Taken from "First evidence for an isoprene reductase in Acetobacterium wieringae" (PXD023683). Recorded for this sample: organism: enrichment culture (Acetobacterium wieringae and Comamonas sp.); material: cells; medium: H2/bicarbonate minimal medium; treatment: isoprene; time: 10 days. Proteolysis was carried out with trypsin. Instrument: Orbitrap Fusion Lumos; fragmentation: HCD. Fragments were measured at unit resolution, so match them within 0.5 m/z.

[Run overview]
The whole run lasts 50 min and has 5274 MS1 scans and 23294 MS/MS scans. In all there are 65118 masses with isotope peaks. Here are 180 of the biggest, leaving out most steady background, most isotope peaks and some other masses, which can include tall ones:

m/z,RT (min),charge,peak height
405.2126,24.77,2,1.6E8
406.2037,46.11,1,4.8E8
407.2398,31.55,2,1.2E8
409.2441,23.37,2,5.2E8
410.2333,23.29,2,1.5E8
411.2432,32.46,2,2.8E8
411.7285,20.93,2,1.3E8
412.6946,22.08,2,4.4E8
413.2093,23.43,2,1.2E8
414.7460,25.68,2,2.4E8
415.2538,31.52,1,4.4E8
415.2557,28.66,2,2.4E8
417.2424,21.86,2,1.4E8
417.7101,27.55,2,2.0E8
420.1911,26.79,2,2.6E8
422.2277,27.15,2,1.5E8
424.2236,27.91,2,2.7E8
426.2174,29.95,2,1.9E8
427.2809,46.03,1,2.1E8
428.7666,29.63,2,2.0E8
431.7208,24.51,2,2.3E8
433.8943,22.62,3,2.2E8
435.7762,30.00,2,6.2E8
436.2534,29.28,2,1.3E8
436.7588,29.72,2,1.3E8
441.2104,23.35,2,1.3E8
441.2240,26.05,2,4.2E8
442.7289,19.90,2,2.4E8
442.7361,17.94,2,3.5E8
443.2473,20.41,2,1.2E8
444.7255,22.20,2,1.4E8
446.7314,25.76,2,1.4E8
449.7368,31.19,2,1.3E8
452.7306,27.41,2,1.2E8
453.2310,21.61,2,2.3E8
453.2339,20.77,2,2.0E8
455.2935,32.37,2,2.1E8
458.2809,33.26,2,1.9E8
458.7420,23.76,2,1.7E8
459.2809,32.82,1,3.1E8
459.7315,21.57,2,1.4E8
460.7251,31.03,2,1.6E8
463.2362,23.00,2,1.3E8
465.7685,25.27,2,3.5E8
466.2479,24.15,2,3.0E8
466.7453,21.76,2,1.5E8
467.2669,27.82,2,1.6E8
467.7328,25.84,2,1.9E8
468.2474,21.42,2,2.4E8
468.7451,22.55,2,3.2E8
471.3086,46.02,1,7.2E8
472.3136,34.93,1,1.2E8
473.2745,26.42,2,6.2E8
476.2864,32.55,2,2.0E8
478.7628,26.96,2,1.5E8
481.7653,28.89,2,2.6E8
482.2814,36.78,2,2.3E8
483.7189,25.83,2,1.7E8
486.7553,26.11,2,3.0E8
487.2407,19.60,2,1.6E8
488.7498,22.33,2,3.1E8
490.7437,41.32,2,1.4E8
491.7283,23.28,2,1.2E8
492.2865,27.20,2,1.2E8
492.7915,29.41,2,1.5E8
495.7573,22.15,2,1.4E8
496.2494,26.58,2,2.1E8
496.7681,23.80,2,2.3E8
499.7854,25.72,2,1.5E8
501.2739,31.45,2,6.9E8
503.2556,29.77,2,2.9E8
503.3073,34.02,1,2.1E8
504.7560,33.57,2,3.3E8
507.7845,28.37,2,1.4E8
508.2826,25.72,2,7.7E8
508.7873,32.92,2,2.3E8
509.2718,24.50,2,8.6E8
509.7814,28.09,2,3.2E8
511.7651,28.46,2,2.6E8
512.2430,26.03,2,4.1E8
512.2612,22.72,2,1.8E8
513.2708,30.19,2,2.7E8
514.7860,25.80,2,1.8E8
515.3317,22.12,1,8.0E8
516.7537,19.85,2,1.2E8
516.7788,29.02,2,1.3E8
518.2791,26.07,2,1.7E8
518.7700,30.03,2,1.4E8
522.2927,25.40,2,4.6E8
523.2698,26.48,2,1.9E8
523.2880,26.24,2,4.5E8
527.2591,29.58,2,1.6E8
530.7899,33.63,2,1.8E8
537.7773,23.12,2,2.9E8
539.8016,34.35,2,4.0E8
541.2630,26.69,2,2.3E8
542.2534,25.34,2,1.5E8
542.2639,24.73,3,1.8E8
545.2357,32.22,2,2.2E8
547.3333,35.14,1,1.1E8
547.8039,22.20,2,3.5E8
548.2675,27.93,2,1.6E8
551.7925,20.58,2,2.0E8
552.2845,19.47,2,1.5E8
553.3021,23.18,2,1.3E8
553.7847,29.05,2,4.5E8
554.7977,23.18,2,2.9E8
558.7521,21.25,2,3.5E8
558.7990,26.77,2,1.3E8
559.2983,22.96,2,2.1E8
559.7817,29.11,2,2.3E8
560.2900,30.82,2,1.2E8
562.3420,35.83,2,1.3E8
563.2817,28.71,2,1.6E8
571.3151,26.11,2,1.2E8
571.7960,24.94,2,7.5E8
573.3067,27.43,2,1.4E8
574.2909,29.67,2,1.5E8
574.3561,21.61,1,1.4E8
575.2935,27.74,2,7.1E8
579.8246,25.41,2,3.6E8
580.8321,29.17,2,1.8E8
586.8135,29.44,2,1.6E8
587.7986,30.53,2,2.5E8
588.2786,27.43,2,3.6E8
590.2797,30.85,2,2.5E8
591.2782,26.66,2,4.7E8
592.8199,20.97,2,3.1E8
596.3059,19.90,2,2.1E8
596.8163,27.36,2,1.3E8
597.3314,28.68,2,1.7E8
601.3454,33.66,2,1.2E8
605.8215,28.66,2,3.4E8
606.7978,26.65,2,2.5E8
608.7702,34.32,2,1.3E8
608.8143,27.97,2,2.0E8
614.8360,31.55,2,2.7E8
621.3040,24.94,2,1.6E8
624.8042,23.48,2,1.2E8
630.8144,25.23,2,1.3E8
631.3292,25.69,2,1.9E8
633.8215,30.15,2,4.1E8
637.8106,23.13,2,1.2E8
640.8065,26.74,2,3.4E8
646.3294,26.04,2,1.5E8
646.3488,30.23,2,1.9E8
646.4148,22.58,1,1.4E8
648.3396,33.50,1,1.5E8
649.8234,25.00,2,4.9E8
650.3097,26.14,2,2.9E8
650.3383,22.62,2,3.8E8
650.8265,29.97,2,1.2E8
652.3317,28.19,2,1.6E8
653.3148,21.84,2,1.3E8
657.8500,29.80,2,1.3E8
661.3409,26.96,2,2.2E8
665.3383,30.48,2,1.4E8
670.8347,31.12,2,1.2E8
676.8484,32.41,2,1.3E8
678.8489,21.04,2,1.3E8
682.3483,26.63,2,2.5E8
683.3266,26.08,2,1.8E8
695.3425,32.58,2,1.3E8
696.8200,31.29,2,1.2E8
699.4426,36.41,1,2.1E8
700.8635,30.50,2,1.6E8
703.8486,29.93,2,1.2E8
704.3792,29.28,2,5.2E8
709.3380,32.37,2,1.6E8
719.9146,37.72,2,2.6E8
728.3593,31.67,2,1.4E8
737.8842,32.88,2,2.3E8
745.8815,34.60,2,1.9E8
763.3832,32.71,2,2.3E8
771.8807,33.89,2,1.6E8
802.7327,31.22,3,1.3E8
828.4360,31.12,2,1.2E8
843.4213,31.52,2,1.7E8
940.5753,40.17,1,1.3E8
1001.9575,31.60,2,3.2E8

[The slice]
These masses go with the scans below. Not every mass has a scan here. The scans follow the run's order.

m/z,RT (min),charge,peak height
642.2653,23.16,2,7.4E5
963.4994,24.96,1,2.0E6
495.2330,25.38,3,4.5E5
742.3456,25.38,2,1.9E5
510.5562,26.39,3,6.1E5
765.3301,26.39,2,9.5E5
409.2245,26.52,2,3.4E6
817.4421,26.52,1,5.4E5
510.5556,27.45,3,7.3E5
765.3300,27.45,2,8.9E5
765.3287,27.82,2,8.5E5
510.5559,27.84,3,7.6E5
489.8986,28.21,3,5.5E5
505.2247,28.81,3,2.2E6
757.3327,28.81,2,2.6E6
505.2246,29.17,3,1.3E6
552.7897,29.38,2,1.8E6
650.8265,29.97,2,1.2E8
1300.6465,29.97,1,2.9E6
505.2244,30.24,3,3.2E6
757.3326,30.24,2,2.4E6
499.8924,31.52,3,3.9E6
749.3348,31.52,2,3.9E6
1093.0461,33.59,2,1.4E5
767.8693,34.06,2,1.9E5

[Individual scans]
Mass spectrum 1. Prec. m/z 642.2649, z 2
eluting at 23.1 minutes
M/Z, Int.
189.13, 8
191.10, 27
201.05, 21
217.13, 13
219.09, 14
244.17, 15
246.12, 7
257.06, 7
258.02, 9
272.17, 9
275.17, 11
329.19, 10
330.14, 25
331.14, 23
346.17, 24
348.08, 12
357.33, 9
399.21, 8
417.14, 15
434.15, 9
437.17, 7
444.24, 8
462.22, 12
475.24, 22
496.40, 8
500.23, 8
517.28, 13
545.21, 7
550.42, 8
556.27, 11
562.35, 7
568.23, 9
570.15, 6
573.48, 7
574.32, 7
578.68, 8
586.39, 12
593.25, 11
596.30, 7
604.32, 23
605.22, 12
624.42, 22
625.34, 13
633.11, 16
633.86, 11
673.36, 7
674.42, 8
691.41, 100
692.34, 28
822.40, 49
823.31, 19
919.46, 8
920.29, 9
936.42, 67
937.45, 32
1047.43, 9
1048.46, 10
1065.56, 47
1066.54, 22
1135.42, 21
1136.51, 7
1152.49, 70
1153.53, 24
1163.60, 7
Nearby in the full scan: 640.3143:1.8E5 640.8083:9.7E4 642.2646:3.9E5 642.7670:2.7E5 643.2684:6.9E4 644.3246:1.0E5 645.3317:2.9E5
Assignments: a2 = 191.10, b2-H2O = 201.05, b2 = 219.09, y2 = 275.17, y3-NH3 = 329.19, b3-H2O = 330.14, y3 = 346.17, b3 = 348.08, a4 = 434.15, b4-H2O = 444.24, b4 = 462.22, y4 = 475.24, b5 = 593.25, y5 = 604.32, y5 isotope = 605.22, y6-H2O = 673.36, y6-NH3 = 674.42, y6 = 691.41, y6 isotope = 692.34, y7 = 822.40, y7 isotope = 823.31, y8-NH3 = 919.46, b8-H2O = 920.29, y8 = 936.42, y8 isotope = 937.45, y9-H2O = 1047.43, y9-NH3 = 1048.46, y9 = 1065.56, y9 isotope = 1066.54, y10-NH3 = 1135.42, y10-NH3 isotope = 1136.51, y10 = 1152.49, y10 isotope = 1153.53
Leading candidate: MSENMSEEAQK
Assignment confidence: 0.99

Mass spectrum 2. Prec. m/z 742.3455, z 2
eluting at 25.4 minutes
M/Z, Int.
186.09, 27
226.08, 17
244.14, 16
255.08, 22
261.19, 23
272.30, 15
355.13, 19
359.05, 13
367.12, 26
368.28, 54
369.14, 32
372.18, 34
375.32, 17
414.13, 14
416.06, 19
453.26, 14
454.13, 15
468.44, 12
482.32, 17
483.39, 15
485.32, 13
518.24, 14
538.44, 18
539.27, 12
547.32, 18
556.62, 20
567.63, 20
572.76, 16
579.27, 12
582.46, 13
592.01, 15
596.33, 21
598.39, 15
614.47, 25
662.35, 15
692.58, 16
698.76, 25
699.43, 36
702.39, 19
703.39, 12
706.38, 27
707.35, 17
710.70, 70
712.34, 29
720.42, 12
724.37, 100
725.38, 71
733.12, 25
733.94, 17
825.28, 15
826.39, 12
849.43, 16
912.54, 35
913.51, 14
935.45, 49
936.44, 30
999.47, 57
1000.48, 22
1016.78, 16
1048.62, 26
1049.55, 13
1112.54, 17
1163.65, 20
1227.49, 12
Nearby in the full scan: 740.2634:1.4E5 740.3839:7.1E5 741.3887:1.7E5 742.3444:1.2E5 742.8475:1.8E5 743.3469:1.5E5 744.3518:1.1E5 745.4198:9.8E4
Assignments: b2 = 186.09, y2-NH3 = 255.08, y2 = 272.30, b4-NH3 = 355.13, b4 = 372.18, b5 = 485.32, y4 = 547.32, y10 2+ = 614.47, y5 = 662.35, y6 = 825.28, y7 = 912.54, y7 isotope = 913.51, y8 = 999.47, y8 isotope = 1000.48, y9 = 1112.54, y10 = 1227.49
Leading candidate: ANADLSSYDKM[+15.9949]PR
Assignment confidence: 0.99

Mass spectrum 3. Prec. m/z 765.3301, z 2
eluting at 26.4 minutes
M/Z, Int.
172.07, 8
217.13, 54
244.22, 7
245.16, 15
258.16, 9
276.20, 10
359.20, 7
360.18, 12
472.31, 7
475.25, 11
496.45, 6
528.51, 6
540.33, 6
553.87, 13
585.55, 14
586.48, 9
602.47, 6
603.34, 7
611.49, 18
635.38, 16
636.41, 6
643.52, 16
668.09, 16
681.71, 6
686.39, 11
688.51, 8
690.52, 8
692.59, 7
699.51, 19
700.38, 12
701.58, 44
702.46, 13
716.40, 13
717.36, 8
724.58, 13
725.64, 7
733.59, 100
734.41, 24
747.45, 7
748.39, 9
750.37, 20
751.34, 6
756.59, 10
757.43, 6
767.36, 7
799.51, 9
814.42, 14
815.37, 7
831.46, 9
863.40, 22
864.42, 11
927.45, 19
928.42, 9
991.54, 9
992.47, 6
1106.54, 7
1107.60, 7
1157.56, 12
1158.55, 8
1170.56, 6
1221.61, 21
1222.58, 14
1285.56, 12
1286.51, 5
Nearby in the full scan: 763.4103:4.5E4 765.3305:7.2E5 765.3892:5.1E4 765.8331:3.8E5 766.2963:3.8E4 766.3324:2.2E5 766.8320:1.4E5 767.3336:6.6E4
Assignments: a2 = 217.13, b2 = 245.16, y2-H2O = 258.16, y2 = 276.20, b3 = 360.18, b4 = 475.25, y8 2+ = 528.51, b5 = 603.34, y10 2+ = 643.52, b6 = 716.40, parent-H2O 2+ = 756.59, y6 or b7-NH3 = 814.42, b7 = 831.46, y7 = 927.45, y7 isotope = 928.42, y9 = 1170.56, y10 = 1285.56, y10 isotope = 1286.51
Leading candidate: MLDDKLDM[+15.9949]M[+15.9949]EEK
Assignment confidence: 0.99

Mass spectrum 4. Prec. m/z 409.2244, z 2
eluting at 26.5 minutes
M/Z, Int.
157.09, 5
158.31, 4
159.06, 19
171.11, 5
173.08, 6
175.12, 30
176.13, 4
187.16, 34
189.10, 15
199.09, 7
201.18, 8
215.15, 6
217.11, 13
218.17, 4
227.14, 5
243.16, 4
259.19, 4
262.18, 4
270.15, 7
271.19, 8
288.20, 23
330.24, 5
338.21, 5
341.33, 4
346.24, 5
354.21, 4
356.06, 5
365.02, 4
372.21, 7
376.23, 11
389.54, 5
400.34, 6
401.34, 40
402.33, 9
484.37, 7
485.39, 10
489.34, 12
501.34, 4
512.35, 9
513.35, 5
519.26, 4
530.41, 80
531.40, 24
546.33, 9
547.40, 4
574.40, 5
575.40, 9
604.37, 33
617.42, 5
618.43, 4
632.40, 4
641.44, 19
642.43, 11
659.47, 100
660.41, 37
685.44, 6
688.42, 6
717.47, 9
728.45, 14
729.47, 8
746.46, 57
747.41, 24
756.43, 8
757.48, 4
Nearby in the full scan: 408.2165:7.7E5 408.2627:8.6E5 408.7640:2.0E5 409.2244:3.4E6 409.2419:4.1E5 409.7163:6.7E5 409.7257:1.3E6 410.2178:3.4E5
Assignments: b2 = 159.06, y1 = 175.12, b3 or y2 = 288.20, y5 2+ = 330.24, y3 = 401.34, y3 isotope = 402.33, y4-H2O or b5-H2O = 512.35, y4 = 530.41, y4 isotope = 531.40, y5-H2O = 641.44, y5 = 659.47, y5 isotope = 660.41, y6-H2O = 728.45, y6 = 746.46, y6 isotope = 747.41
Leading candidate: ASEELIR
Assignment confidence: 0.99

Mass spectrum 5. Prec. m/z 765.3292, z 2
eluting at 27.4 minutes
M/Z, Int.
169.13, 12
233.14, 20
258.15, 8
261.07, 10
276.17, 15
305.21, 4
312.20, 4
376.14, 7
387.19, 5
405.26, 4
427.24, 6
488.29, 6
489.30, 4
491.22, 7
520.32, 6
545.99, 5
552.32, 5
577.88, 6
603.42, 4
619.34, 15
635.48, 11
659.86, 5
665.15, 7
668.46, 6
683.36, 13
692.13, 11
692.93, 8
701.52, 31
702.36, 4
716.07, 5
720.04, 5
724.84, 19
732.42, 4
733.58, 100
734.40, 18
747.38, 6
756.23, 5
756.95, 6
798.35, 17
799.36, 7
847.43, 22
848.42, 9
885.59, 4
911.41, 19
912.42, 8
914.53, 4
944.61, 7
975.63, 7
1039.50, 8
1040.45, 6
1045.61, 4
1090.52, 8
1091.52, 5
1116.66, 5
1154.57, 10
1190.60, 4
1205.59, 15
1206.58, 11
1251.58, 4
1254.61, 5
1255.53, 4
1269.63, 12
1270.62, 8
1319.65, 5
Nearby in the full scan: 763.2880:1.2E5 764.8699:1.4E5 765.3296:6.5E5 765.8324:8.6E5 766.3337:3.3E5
Assignments: a2 = 233.14, y2-H2O = 258.15, b2 = 261.07, y2 = 276.17, b3 = 376.14, y3-H2O = 387.19, y3 = 405.26, b4 = 491.22, y8 2+ = 520.32, y4 = 552.32, y9 2+ = 577.88, b5 = 619.34, y10 2+ = 635.48, y5 = 683.36, y11 2+ = 692.13, b6 = 732.42, y6 = 798.35, y6 isotope = 799.36, b7 = 847.43, b7 isotope = 848.42, y7 = 911.41, y7 isotope = 912.42, y8 = 1039.50, y8 isotope = 1040.45, y9 = 1154.57, y10-H2O = 1251.58, b10 = 1254.61, b10 isotope = 1255.53, y10 = 1269.63, y10 isotope = 1270.62
Leading candidate: M[+15.9949]LDDKLDMM[+15.9949]EEK
Assignment confidence: 0.85
Competing matches: M[+15.9949]LDDKLDM[+15.9949]MEEK (0.15)
Localization is not certain.

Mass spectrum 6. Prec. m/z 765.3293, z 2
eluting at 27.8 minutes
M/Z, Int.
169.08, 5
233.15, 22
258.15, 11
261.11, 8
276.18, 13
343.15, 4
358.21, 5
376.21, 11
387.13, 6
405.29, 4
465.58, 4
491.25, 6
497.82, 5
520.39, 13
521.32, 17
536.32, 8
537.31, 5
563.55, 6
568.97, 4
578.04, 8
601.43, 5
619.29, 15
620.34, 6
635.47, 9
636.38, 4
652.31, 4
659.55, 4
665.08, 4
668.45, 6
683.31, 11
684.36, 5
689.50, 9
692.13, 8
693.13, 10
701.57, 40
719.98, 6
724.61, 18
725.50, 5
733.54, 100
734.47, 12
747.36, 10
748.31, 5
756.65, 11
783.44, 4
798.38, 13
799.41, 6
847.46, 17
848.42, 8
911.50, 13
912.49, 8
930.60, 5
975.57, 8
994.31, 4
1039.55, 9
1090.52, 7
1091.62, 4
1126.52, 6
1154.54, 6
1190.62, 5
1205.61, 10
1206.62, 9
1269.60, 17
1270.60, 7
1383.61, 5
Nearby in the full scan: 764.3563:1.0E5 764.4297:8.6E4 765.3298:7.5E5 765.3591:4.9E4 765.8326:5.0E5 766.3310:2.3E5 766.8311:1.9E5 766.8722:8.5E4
The same precursor as scan 5 and at about the same time. A modification may sit on another residue here, which would move the fragments between the two sites. The peaks in common include that scan's y6, y7, y8, y8 2+, y9, y9 2+, y10 and y10 2+.
Assignments: a2 = 233.15, y2-H2O = 258.15, b2 = 261.11, y2 = 276.18, b3-H2O = 358.21, b3 = 376.21, y3 = 405.29, b4 = 491.25, b8 2+ = 497.82, y8 2+ = 520.39, y4 = 536.32, y9 2+ = 578.04, b5-H2O = 601.43, b5 = 619.29, b5 isotope = 620.34, y10 2+ = 635.47, y5 = 683.31, y5 isotope = 684.36, parent-H2O 2+ = 756.65, y6 = 798.38, y6 isotope = 799.41, b7 = 847.46, b7 isotope = 848.42, y7 = 911.50, y7 isotope = 912.49, y8 = 1039.55, y9 = 1154.54, y10 = 1269.60, y10 isotope = 1270.60, b11 = 1383.61
Leading candidate: M[+15.9949]LDDKLDM[+15.9949]MEEK
Assignment confidence: 0.95

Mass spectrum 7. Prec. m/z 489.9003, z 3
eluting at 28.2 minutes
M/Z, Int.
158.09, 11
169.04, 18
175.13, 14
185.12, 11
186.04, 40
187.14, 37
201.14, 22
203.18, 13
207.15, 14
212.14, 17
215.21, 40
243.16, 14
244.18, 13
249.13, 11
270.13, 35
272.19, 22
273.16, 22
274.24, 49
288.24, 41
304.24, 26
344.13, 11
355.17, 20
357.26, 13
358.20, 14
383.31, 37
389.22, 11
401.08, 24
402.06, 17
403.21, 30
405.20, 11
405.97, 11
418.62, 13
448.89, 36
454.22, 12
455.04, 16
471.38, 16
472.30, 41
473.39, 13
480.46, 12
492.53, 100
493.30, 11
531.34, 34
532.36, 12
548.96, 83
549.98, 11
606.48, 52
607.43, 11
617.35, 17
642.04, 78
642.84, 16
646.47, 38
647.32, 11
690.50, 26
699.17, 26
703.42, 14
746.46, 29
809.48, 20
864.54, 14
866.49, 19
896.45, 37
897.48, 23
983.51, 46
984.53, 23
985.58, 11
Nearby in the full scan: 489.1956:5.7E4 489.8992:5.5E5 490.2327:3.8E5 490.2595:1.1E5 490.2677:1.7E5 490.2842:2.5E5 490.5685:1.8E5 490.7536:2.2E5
Against scan 2, this peptide measures about 16.00 Da lighter. Recurring here: scan 2's b2 and y2. Moved by the same mass: that scan's y4 to 531.34, y5 to 646.47, y6 to 809.48, y7 to 896.45, y8 to 983.51.
Assignments: a2 or y1-NH3 = 158.09, b2-NH3 = 169.04, y1 = 175.13, b2 = 186.04, y2 = 272.19, b4-NH3 = 355.17, y3 = 403.21, y6 2+ = 405.20, y7 2+ = 448.89, y8 2+ = 492.53, y4 = 531.34, y4 isotope = 532.36, y9 2+ = 548.96, y10 2+ = 606.48, y11 2+ = 642.04, y5 = 646.47, y12 2+ = 699.17, y6 = 809.48, y7 = 896.45, y7 isotope = 897.48, y8 = 983.51, y8 isotope = 984.53
Leading candidate: ANADLSSYDKMPR
Assignment confidence: 0.99

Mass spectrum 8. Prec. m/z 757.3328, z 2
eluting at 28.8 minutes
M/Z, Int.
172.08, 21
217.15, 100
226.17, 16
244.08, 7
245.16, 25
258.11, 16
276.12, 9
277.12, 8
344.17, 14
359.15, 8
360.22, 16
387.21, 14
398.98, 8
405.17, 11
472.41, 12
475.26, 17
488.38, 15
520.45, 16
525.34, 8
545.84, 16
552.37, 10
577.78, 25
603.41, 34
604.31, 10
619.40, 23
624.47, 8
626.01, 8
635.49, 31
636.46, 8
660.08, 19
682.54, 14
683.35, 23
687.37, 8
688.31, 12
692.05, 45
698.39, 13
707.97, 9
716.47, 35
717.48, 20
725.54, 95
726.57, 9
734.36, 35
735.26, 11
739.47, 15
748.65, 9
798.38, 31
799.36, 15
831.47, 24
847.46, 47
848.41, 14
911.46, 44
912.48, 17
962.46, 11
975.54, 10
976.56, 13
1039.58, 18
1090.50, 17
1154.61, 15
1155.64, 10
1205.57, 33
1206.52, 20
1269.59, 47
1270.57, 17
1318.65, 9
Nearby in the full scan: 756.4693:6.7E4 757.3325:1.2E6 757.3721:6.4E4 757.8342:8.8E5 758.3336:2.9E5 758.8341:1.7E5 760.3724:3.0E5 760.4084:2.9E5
Compared with scan 5, this peptide measures about 15.99 Da lighter. Shared peaks include scan 5's y7, y8, y8 2+, y9, y9 2+, y10, y10 2+ and y11 2+. Moved by the same mass: that scan's b2 to 245.16, b3 to 360.22, b4 to 475.26, b5 to 603.41, b6 to 716.47.
Assignments: a2 = 217.15, b2 = 245.16, y2 = 276.12, b3 = 360.22, y3-H2O = 387.21, y3 = 405.17, b4 = 475.26, y8 2+ = 520.45, y4 = 552.37, y9 2+ = 577.78, b5 = 603.41, b5 isotope = 604.31, y10 2+ = 635.49, y5 = 683.35, y11 2+ = 692.05, b6-H2O = 698.39, b6 = 716.47, b6 isotope = 717.48, parent-H2O 2+ = 748.65, y6 = 798.38, y6 isotope = 799.36, b7 = 831.47, y7 = 911.46, y7 isotope = 912.48, b8 = 962.46, y8 = 1039.58, y9 = 1154.61, y9 isotope = 1155.64, y10 = 1269.59, y10 isotope = 1270.57
Leading candidate: MLDDKLDMM[+15.9949]EEK
Assignment confidence: 0.95

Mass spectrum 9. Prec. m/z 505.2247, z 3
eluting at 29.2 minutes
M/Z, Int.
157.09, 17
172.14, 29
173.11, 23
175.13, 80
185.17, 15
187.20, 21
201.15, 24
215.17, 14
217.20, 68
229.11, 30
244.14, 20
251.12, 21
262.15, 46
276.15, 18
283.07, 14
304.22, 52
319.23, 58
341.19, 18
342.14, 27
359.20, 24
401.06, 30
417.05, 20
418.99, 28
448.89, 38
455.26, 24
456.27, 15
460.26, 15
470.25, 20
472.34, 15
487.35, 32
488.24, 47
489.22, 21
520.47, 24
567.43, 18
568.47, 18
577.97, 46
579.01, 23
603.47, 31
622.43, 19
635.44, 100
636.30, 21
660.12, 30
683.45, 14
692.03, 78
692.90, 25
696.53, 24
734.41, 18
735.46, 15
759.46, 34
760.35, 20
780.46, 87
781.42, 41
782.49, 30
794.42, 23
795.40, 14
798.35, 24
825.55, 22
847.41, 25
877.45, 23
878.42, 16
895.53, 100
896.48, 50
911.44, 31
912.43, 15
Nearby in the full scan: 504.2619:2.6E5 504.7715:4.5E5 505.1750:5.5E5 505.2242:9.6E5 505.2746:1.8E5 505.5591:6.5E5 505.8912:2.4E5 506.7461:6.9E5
Same neutral mass as scan 8, at another charge and at about the same time. A modification may sit on another residue here, which would move the fragments between the two sites. Shared peaks include that scan's b5, y2, y6, y7, y8 2+, y9 2+, y10 2+ and y11 2+.
Assignments: a2 = 217.20, y2 = 276.15, b3-H2O or y5 2+ = 342.14, y8 2+ = 520.47, y9 2+ = 577.97, b5 = 603.47, y10 2+ = 635.44, y11 2+ = 692.03, y6 = 798.35, y7 = 911.44, y7 isotope = 912.43
Leading candidate: MLDDKLDM[+15.9949]MEEK
Assignment confidence: 0.55
Competing matches: MLDDKLDMM[+15.9949]EEK (0.40)
Localization is not certain.

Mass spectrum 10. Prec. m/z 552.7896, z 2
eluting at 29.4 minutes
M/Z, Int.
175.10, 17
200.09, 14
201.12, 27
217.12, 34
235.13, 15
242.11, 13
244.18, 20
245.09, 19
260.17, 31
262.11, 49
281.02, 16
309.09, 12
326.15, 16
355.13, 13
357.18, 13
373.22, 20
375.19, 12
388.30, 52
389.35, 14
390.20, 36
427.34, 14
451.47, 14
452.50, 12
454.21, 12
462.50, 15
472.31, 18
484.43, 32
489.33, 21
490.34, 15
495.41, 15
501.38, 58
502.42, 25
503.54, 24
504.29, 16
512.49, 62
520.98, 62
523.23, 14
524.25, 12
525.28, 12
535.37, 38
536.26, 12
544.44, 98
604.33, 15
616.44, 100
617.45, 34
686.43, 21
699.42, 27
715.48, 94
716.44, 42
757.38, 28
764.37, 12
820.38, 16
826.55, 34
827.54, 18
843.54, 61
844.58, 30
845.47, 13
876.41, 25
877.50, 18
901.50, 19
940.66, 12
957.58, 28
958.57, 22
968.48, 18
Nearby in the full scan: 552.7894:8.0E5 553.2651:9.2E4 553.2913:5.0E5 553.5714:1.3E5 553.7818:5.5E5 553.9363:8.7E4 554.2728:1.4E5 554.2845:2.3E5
Assignments: b2-H2O = 244.18, y2 = 260.17, b2 = 262.11, b3-NH3 = 373.22, y4 = 388.30, y4 isotope = 389.35, b3 = 390.20, b4-NH3 = 472.31, b4 = 489.33, y5 = 501.38, y5 isotope = 502.42, b5 = 604.33, y6 = 616.44, y6 isotope = 617.45, b6-H2O = 699.42, y7 = 715.48, y7 isotope = 716.44, b7-NH3 = 757.38, y8 = 843.54, y8 isotope = 844.58, y9 = 957.58
Leading candidate: M[+15.9949]NQVDIGAIK
Assignment confidence: 0.99

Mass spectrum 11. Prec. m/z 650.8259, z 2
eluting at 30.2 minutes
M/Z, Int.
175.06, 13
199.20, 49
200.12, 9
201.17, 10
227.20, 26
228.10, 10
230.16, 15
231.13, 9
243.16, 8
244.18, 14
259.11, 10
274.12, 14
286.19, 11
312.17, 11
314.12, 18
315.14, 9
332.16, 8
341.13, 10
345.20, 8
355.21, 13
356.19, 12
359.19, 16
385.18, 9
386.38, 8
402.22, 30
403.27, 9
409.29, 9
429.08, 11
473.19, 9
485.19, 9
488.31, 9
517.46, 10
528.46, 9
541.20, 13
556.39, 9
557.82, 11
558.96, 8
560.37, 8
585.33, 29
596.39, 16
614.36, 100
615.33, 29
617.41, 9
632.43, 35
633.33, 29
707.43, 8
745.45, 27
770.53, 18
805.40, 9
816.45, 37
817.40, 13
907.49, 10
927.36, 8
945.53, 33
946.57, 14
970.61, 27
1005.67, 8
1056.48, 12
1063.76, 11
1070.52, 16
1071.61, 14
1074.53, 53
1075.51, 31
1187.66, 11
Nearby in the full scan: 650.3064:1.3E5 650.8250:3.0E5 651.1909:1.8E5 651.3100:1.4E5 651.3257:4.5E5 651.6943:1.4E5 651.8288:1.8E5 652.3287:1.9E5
Assignments: a2 = 199.20, b2 = 227.20, y2-H2O = 230.16, y3 = 345.20, y4 = 402.22, y4 isotope = 403.27, b4 = 485.19, y5 = 517.46, b5 = 556.39, y6-H2O = 596.39, y6 = 614.36, y6 isotope = 615.33, y7 = 745.45, y8 = 816.45, y8 isotope = 817.40, y9 = 945.53, y9 isotope = 946.57, y10-H2O = 1056.48, y10 = 1074.53, y10 isotope = 1075.51, y11 = 1187.66
Leading candidate: LLEEAMPDGPTK
Assignment confidence: 0.99

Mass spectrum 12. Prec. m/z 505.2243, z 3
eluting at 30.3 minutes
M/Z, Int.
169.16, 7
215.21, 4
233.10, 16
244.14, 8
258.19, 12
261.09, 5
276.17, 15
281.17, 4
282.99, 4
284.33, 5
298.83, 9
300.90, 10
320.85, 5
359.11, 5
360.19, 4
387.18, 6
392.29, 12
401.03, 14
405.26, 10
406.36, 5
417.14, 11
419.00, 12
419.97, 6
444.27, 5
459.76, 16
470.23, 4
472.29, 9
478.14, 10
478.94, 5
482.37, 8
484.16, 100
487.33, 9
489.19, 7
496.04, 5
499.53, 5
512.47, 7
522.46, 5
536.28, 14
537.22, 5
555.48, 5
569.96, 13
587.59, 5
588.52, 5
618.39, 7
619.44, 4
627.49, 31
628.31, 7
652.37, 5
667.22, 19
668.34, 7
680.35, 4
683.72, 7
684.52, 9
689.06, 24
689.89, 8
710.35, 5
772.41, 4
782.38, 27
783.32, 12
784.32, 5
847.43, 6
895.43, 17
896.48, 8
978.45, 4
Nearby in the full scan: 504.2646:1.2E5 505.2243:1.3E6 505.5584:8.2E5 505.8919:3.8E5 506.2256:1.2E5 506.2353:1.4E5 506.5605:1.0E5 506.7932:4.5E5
Compared with scan 5, the neutral mass is about 15.99 Da lighter. Shared peaks include scan 5's b2, b7, y2 and y3. Shifted by that mass, divided by the ion's charge: scan 5's y4 to 536.28, y5 to 667.22, y6 to 782.38, y7 to 895.43, y8 2+ to 512.47.
Assignments: a2 = 233.10, y2-H2O = 258.19, b2 = 261.09, y2 = 276.17, y3-H2O = 387.18, y3 = 405.26, y8 2+ = 512.47, y4 = 536.28, y4 isotope = 537.22, y9 2+ = 569.96, y10 2+ = 627.49, y5 = 667.22, y5 isotope = 668.34, b11 2+ = 684.52, y6 = 782.38, y6 isotope = 783.32, b7 = 847.43, y7 = 895.43, y7 isotope = 896.48, b8 = 978.45
Leading candidate: M[+15.9949]LDDKLDMMEEK
Assignment confidence: 0.99

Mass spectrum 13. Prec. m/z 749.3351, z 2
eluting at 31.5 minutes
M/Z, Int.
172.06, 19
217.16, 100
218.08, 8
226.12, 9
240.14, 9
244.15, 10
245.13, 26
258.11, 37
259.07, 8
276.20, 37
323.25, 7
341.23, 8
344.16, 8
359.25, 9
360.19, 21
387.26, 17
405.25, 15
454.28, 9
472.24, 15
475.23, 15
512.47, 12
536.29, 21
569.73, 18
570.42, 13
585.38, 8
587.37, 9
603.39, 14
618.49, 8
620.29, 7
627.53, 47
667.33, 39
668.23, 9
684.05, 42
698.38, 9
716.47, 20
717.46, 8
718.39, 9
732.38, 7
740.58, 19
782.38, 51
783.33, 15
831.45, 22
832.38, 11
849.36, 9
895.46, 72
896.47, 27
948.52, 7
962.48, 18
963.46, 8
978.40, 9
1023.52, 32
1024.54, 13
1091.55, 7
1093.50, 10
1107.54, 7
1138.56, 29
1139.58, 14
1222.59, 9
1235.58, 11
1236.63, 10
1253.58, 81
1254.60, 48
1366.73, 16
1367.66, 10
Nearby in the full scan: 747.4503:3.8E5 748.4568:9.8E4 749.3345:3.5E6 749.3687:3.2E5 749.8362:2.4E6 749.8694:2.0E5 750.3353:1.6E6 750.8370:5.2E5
Against scan 8, the neutral mass is about 16.00 Da lighter. Shared peaks include scan 8's b3, b4, b5, b6, b7, b8, y2 and y3. Moved by the same mass: scan 8's y4 to 536.29, y5 to 667.33, y6 to 782.38, y7 to 895.46, y8 to 1023.52.
Assignments: a2 = 217.16, b2 = 245.13, y2 = 276.20, b3 = 360.19, y3-H2O = 387.26, y3 = 405.25, b4 = 475.23, y8 2+ = 512.47, y4 = 536.29, y9 2+ = 569.73, b5-H2O = 585.38, b5 = 603.39, y10-H2O 2+ = 618.49, y10 2+ = 627.53, y5 = 667.33, y5 isotope = 668.23, y11 2+ = 684.05, b6-H2O = 698.38, b6 = 716.47, b6 isotope = 717.46, parent-H2O 2+ = 740.58, y6 = 782.38, y6 isotope = 783.33, b7 = 831.45, b7 isotope = 832.38, y7 = 895.46, y7 isotope = 896.47, b8 = 962.48, b8 isotope = 963.46, y8 = 1023.52, y8 isotope = 1024.54, b9 = 1093.50, y9 = 1138.56, y9 isotope = 1139.58, b10 = 1222.59, y10-H2O = 1235.58, y10-H2O isotope = 1236.63, y10 = 1253.58, y10 isotope = 1254.60, y11 = 1366.73, y11 isotope = 1367.66
Leading candidate: MLDDKLDMMEEK
Assignment confidence: 0.99

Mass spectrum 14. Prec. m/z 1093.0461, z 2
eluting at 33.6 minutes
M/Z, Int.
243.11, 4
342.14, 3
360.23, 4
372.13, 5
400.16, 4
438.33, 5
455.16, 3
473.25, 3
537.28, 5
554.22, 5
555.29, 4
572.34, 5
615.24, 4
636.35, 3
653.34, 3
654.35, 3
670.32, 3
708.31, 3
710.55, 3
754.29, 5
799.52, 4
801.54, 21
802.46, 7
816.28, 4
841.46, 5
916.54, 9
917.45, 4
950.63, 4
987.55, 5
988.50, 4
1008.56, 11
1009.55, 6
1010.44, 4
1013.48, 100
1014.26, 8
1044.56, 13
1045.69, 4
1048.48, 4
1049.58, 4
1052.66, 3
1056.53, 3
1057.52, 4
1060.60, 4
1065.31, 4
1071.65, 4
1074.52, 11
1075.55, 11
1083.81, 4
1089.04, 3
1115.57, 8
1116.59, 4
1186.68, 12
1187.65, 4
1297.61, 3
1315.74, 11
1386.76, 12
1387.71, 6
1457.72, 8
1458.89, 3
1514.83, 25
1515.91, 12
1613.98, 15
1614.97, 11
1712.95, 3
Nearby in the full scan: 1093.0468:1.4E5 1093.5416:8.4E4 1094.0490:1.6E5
Assignments: b3 = 243.11, y3 = 360.23, b4 = 372.13, b5-H2O = 455.16, b6-H2O = 554.22, b6 = 572.34, b7-H2O = 653.34, b7-NH3 = 654.35, b8-H2O = 710.55, b9 = 799.52, y8 = 801.54, y8 isotope = 802.46, y9 = 916.54, y9 isotope = 917.45, y10 = 987.55, y10 isotope = 988.50, y11 = 1044.56, y11 isotope = 1045.69, b12-H2O = 1052.66, y12 = 1115.57, y12 isotope = 1116.59, y13 = 1186.68, y13 isotope = 1187.65, y14-H2O = 1297.61, y14 = 1315.74, y15 = 1386.76, y15 isotope = 1387.71, y16 = 1457.72, y16 isotope = 1458.89, y17 = 1514.83, y17 isotope = 1515.91, y18 = 1613.98, y18 isotope = 1614.97
Leading candidate: GNAETVVGAAEAAGAN[+0.9840]GGTIINAR
Assignment confidence: 0.85

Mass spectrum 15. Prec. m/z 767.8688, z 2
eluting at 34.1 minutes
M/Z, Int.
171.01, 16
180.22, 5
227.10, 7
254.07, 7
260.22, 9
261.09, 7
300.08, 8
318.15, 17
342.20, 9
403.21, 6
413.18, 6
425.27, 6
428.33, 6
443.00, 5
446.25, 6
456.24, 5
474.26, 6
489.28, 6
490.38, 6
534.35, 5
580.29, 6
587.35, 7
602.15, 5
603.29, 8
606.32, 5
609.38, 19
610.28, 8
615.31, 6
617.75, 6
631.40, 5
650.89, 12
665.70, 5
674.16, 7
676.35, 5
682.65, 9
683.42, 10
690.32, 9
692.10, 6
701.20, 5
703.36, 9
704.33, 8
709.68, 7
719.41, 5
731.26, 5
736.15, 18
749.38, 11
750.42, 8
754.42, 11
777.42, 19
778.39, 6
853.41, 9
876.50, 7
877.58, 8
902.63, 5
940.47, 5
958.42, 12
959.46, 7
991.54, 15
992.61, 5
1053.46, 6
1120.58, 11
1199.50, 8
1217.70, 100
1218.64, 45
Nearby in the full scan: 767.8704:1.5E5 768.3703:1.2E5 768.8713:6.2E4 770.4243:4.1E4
Assignments: b2 = 171.01, y2 = 260.22, b3-H2O = 300.08, b3 = 318.15, y5 = 603.29, y11 2+ = 609.38, a6 = 631.40, y6 = 690.32, y7 = 777.42, y7 isotope = 778.39, y8 = 876.50, y9 = 991.54, y9 isotope = 992.61, y10 = 1120.58, y11-H2O = 1199.50, y11 = 1217.70, y11 isotope = 1218.64
Leading candidate: GLM[+15.9949]PEDVSSLDDLK
Assignment confidence: 0.99

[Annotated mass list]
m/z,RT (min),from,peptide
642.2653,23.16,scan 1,MSENMSEEAQK
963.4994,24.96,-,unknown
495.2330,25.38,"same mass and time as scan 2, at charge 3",ANADLSSYDKM[+15.9949]PR
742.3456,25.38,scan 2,ANADLSSYDKM[+15.9949]PR
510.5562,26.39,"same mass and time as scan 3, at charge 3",MLDDKLDM[+15.9949]M[+15.9949]EEK
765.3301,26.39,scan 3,MLDDKLDM[+15.9949]M[+15.9949]EEK
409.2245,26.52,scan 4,ASEELIR
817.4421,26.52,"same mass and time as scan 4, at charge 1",ASEELIR
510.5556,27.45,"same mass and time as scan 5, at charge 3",M[+15.9949]LDDKLDMM[+15.9949]EEK (site uncertain)
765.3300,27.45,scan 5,M[+15.9949]LDDKLDMM[+15.9949]EEK (site uncertain)
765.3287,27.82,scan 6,M[+15.9949]LDDKLDM[+15.9949]MEEK
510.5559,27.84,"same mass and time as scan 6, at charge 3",M[+15.9949]LDDKLDM[+15.9949]MEEK
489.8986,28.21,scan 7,ANADLSSYDKMPR
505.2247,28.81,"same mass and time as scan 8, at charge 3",MLDDKLDMM[+15.9949]EEK
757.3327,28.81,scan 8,MLDDKLDMM[+15.9949]EEK
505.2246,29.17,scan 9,MLDDKLDM[+15.9949]MEEK (site uncertain)
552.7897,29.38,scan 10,M[+15.9949]NQVDIGAIK
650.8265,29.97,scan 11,LLEEAMPDGPTK
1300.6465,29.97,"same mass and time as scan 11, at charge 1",LLEEAMPDGPTK
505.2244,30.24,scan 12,M[+15.9949]LDDKLDMMEEK
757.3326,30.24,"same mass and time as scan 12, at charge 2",M[+15.9949]LDDKLDMMEEK
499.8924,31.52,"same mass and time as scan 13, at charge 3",MLDDKLDMMEEK
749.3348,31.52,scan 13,MLDDKLDMMEEK
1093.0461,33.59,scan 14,GNAETVVGAAEAAGAN[+0.9840]GGTIINAR
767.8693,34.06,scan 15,GLM[+15.9949]PEDVSSLDDLK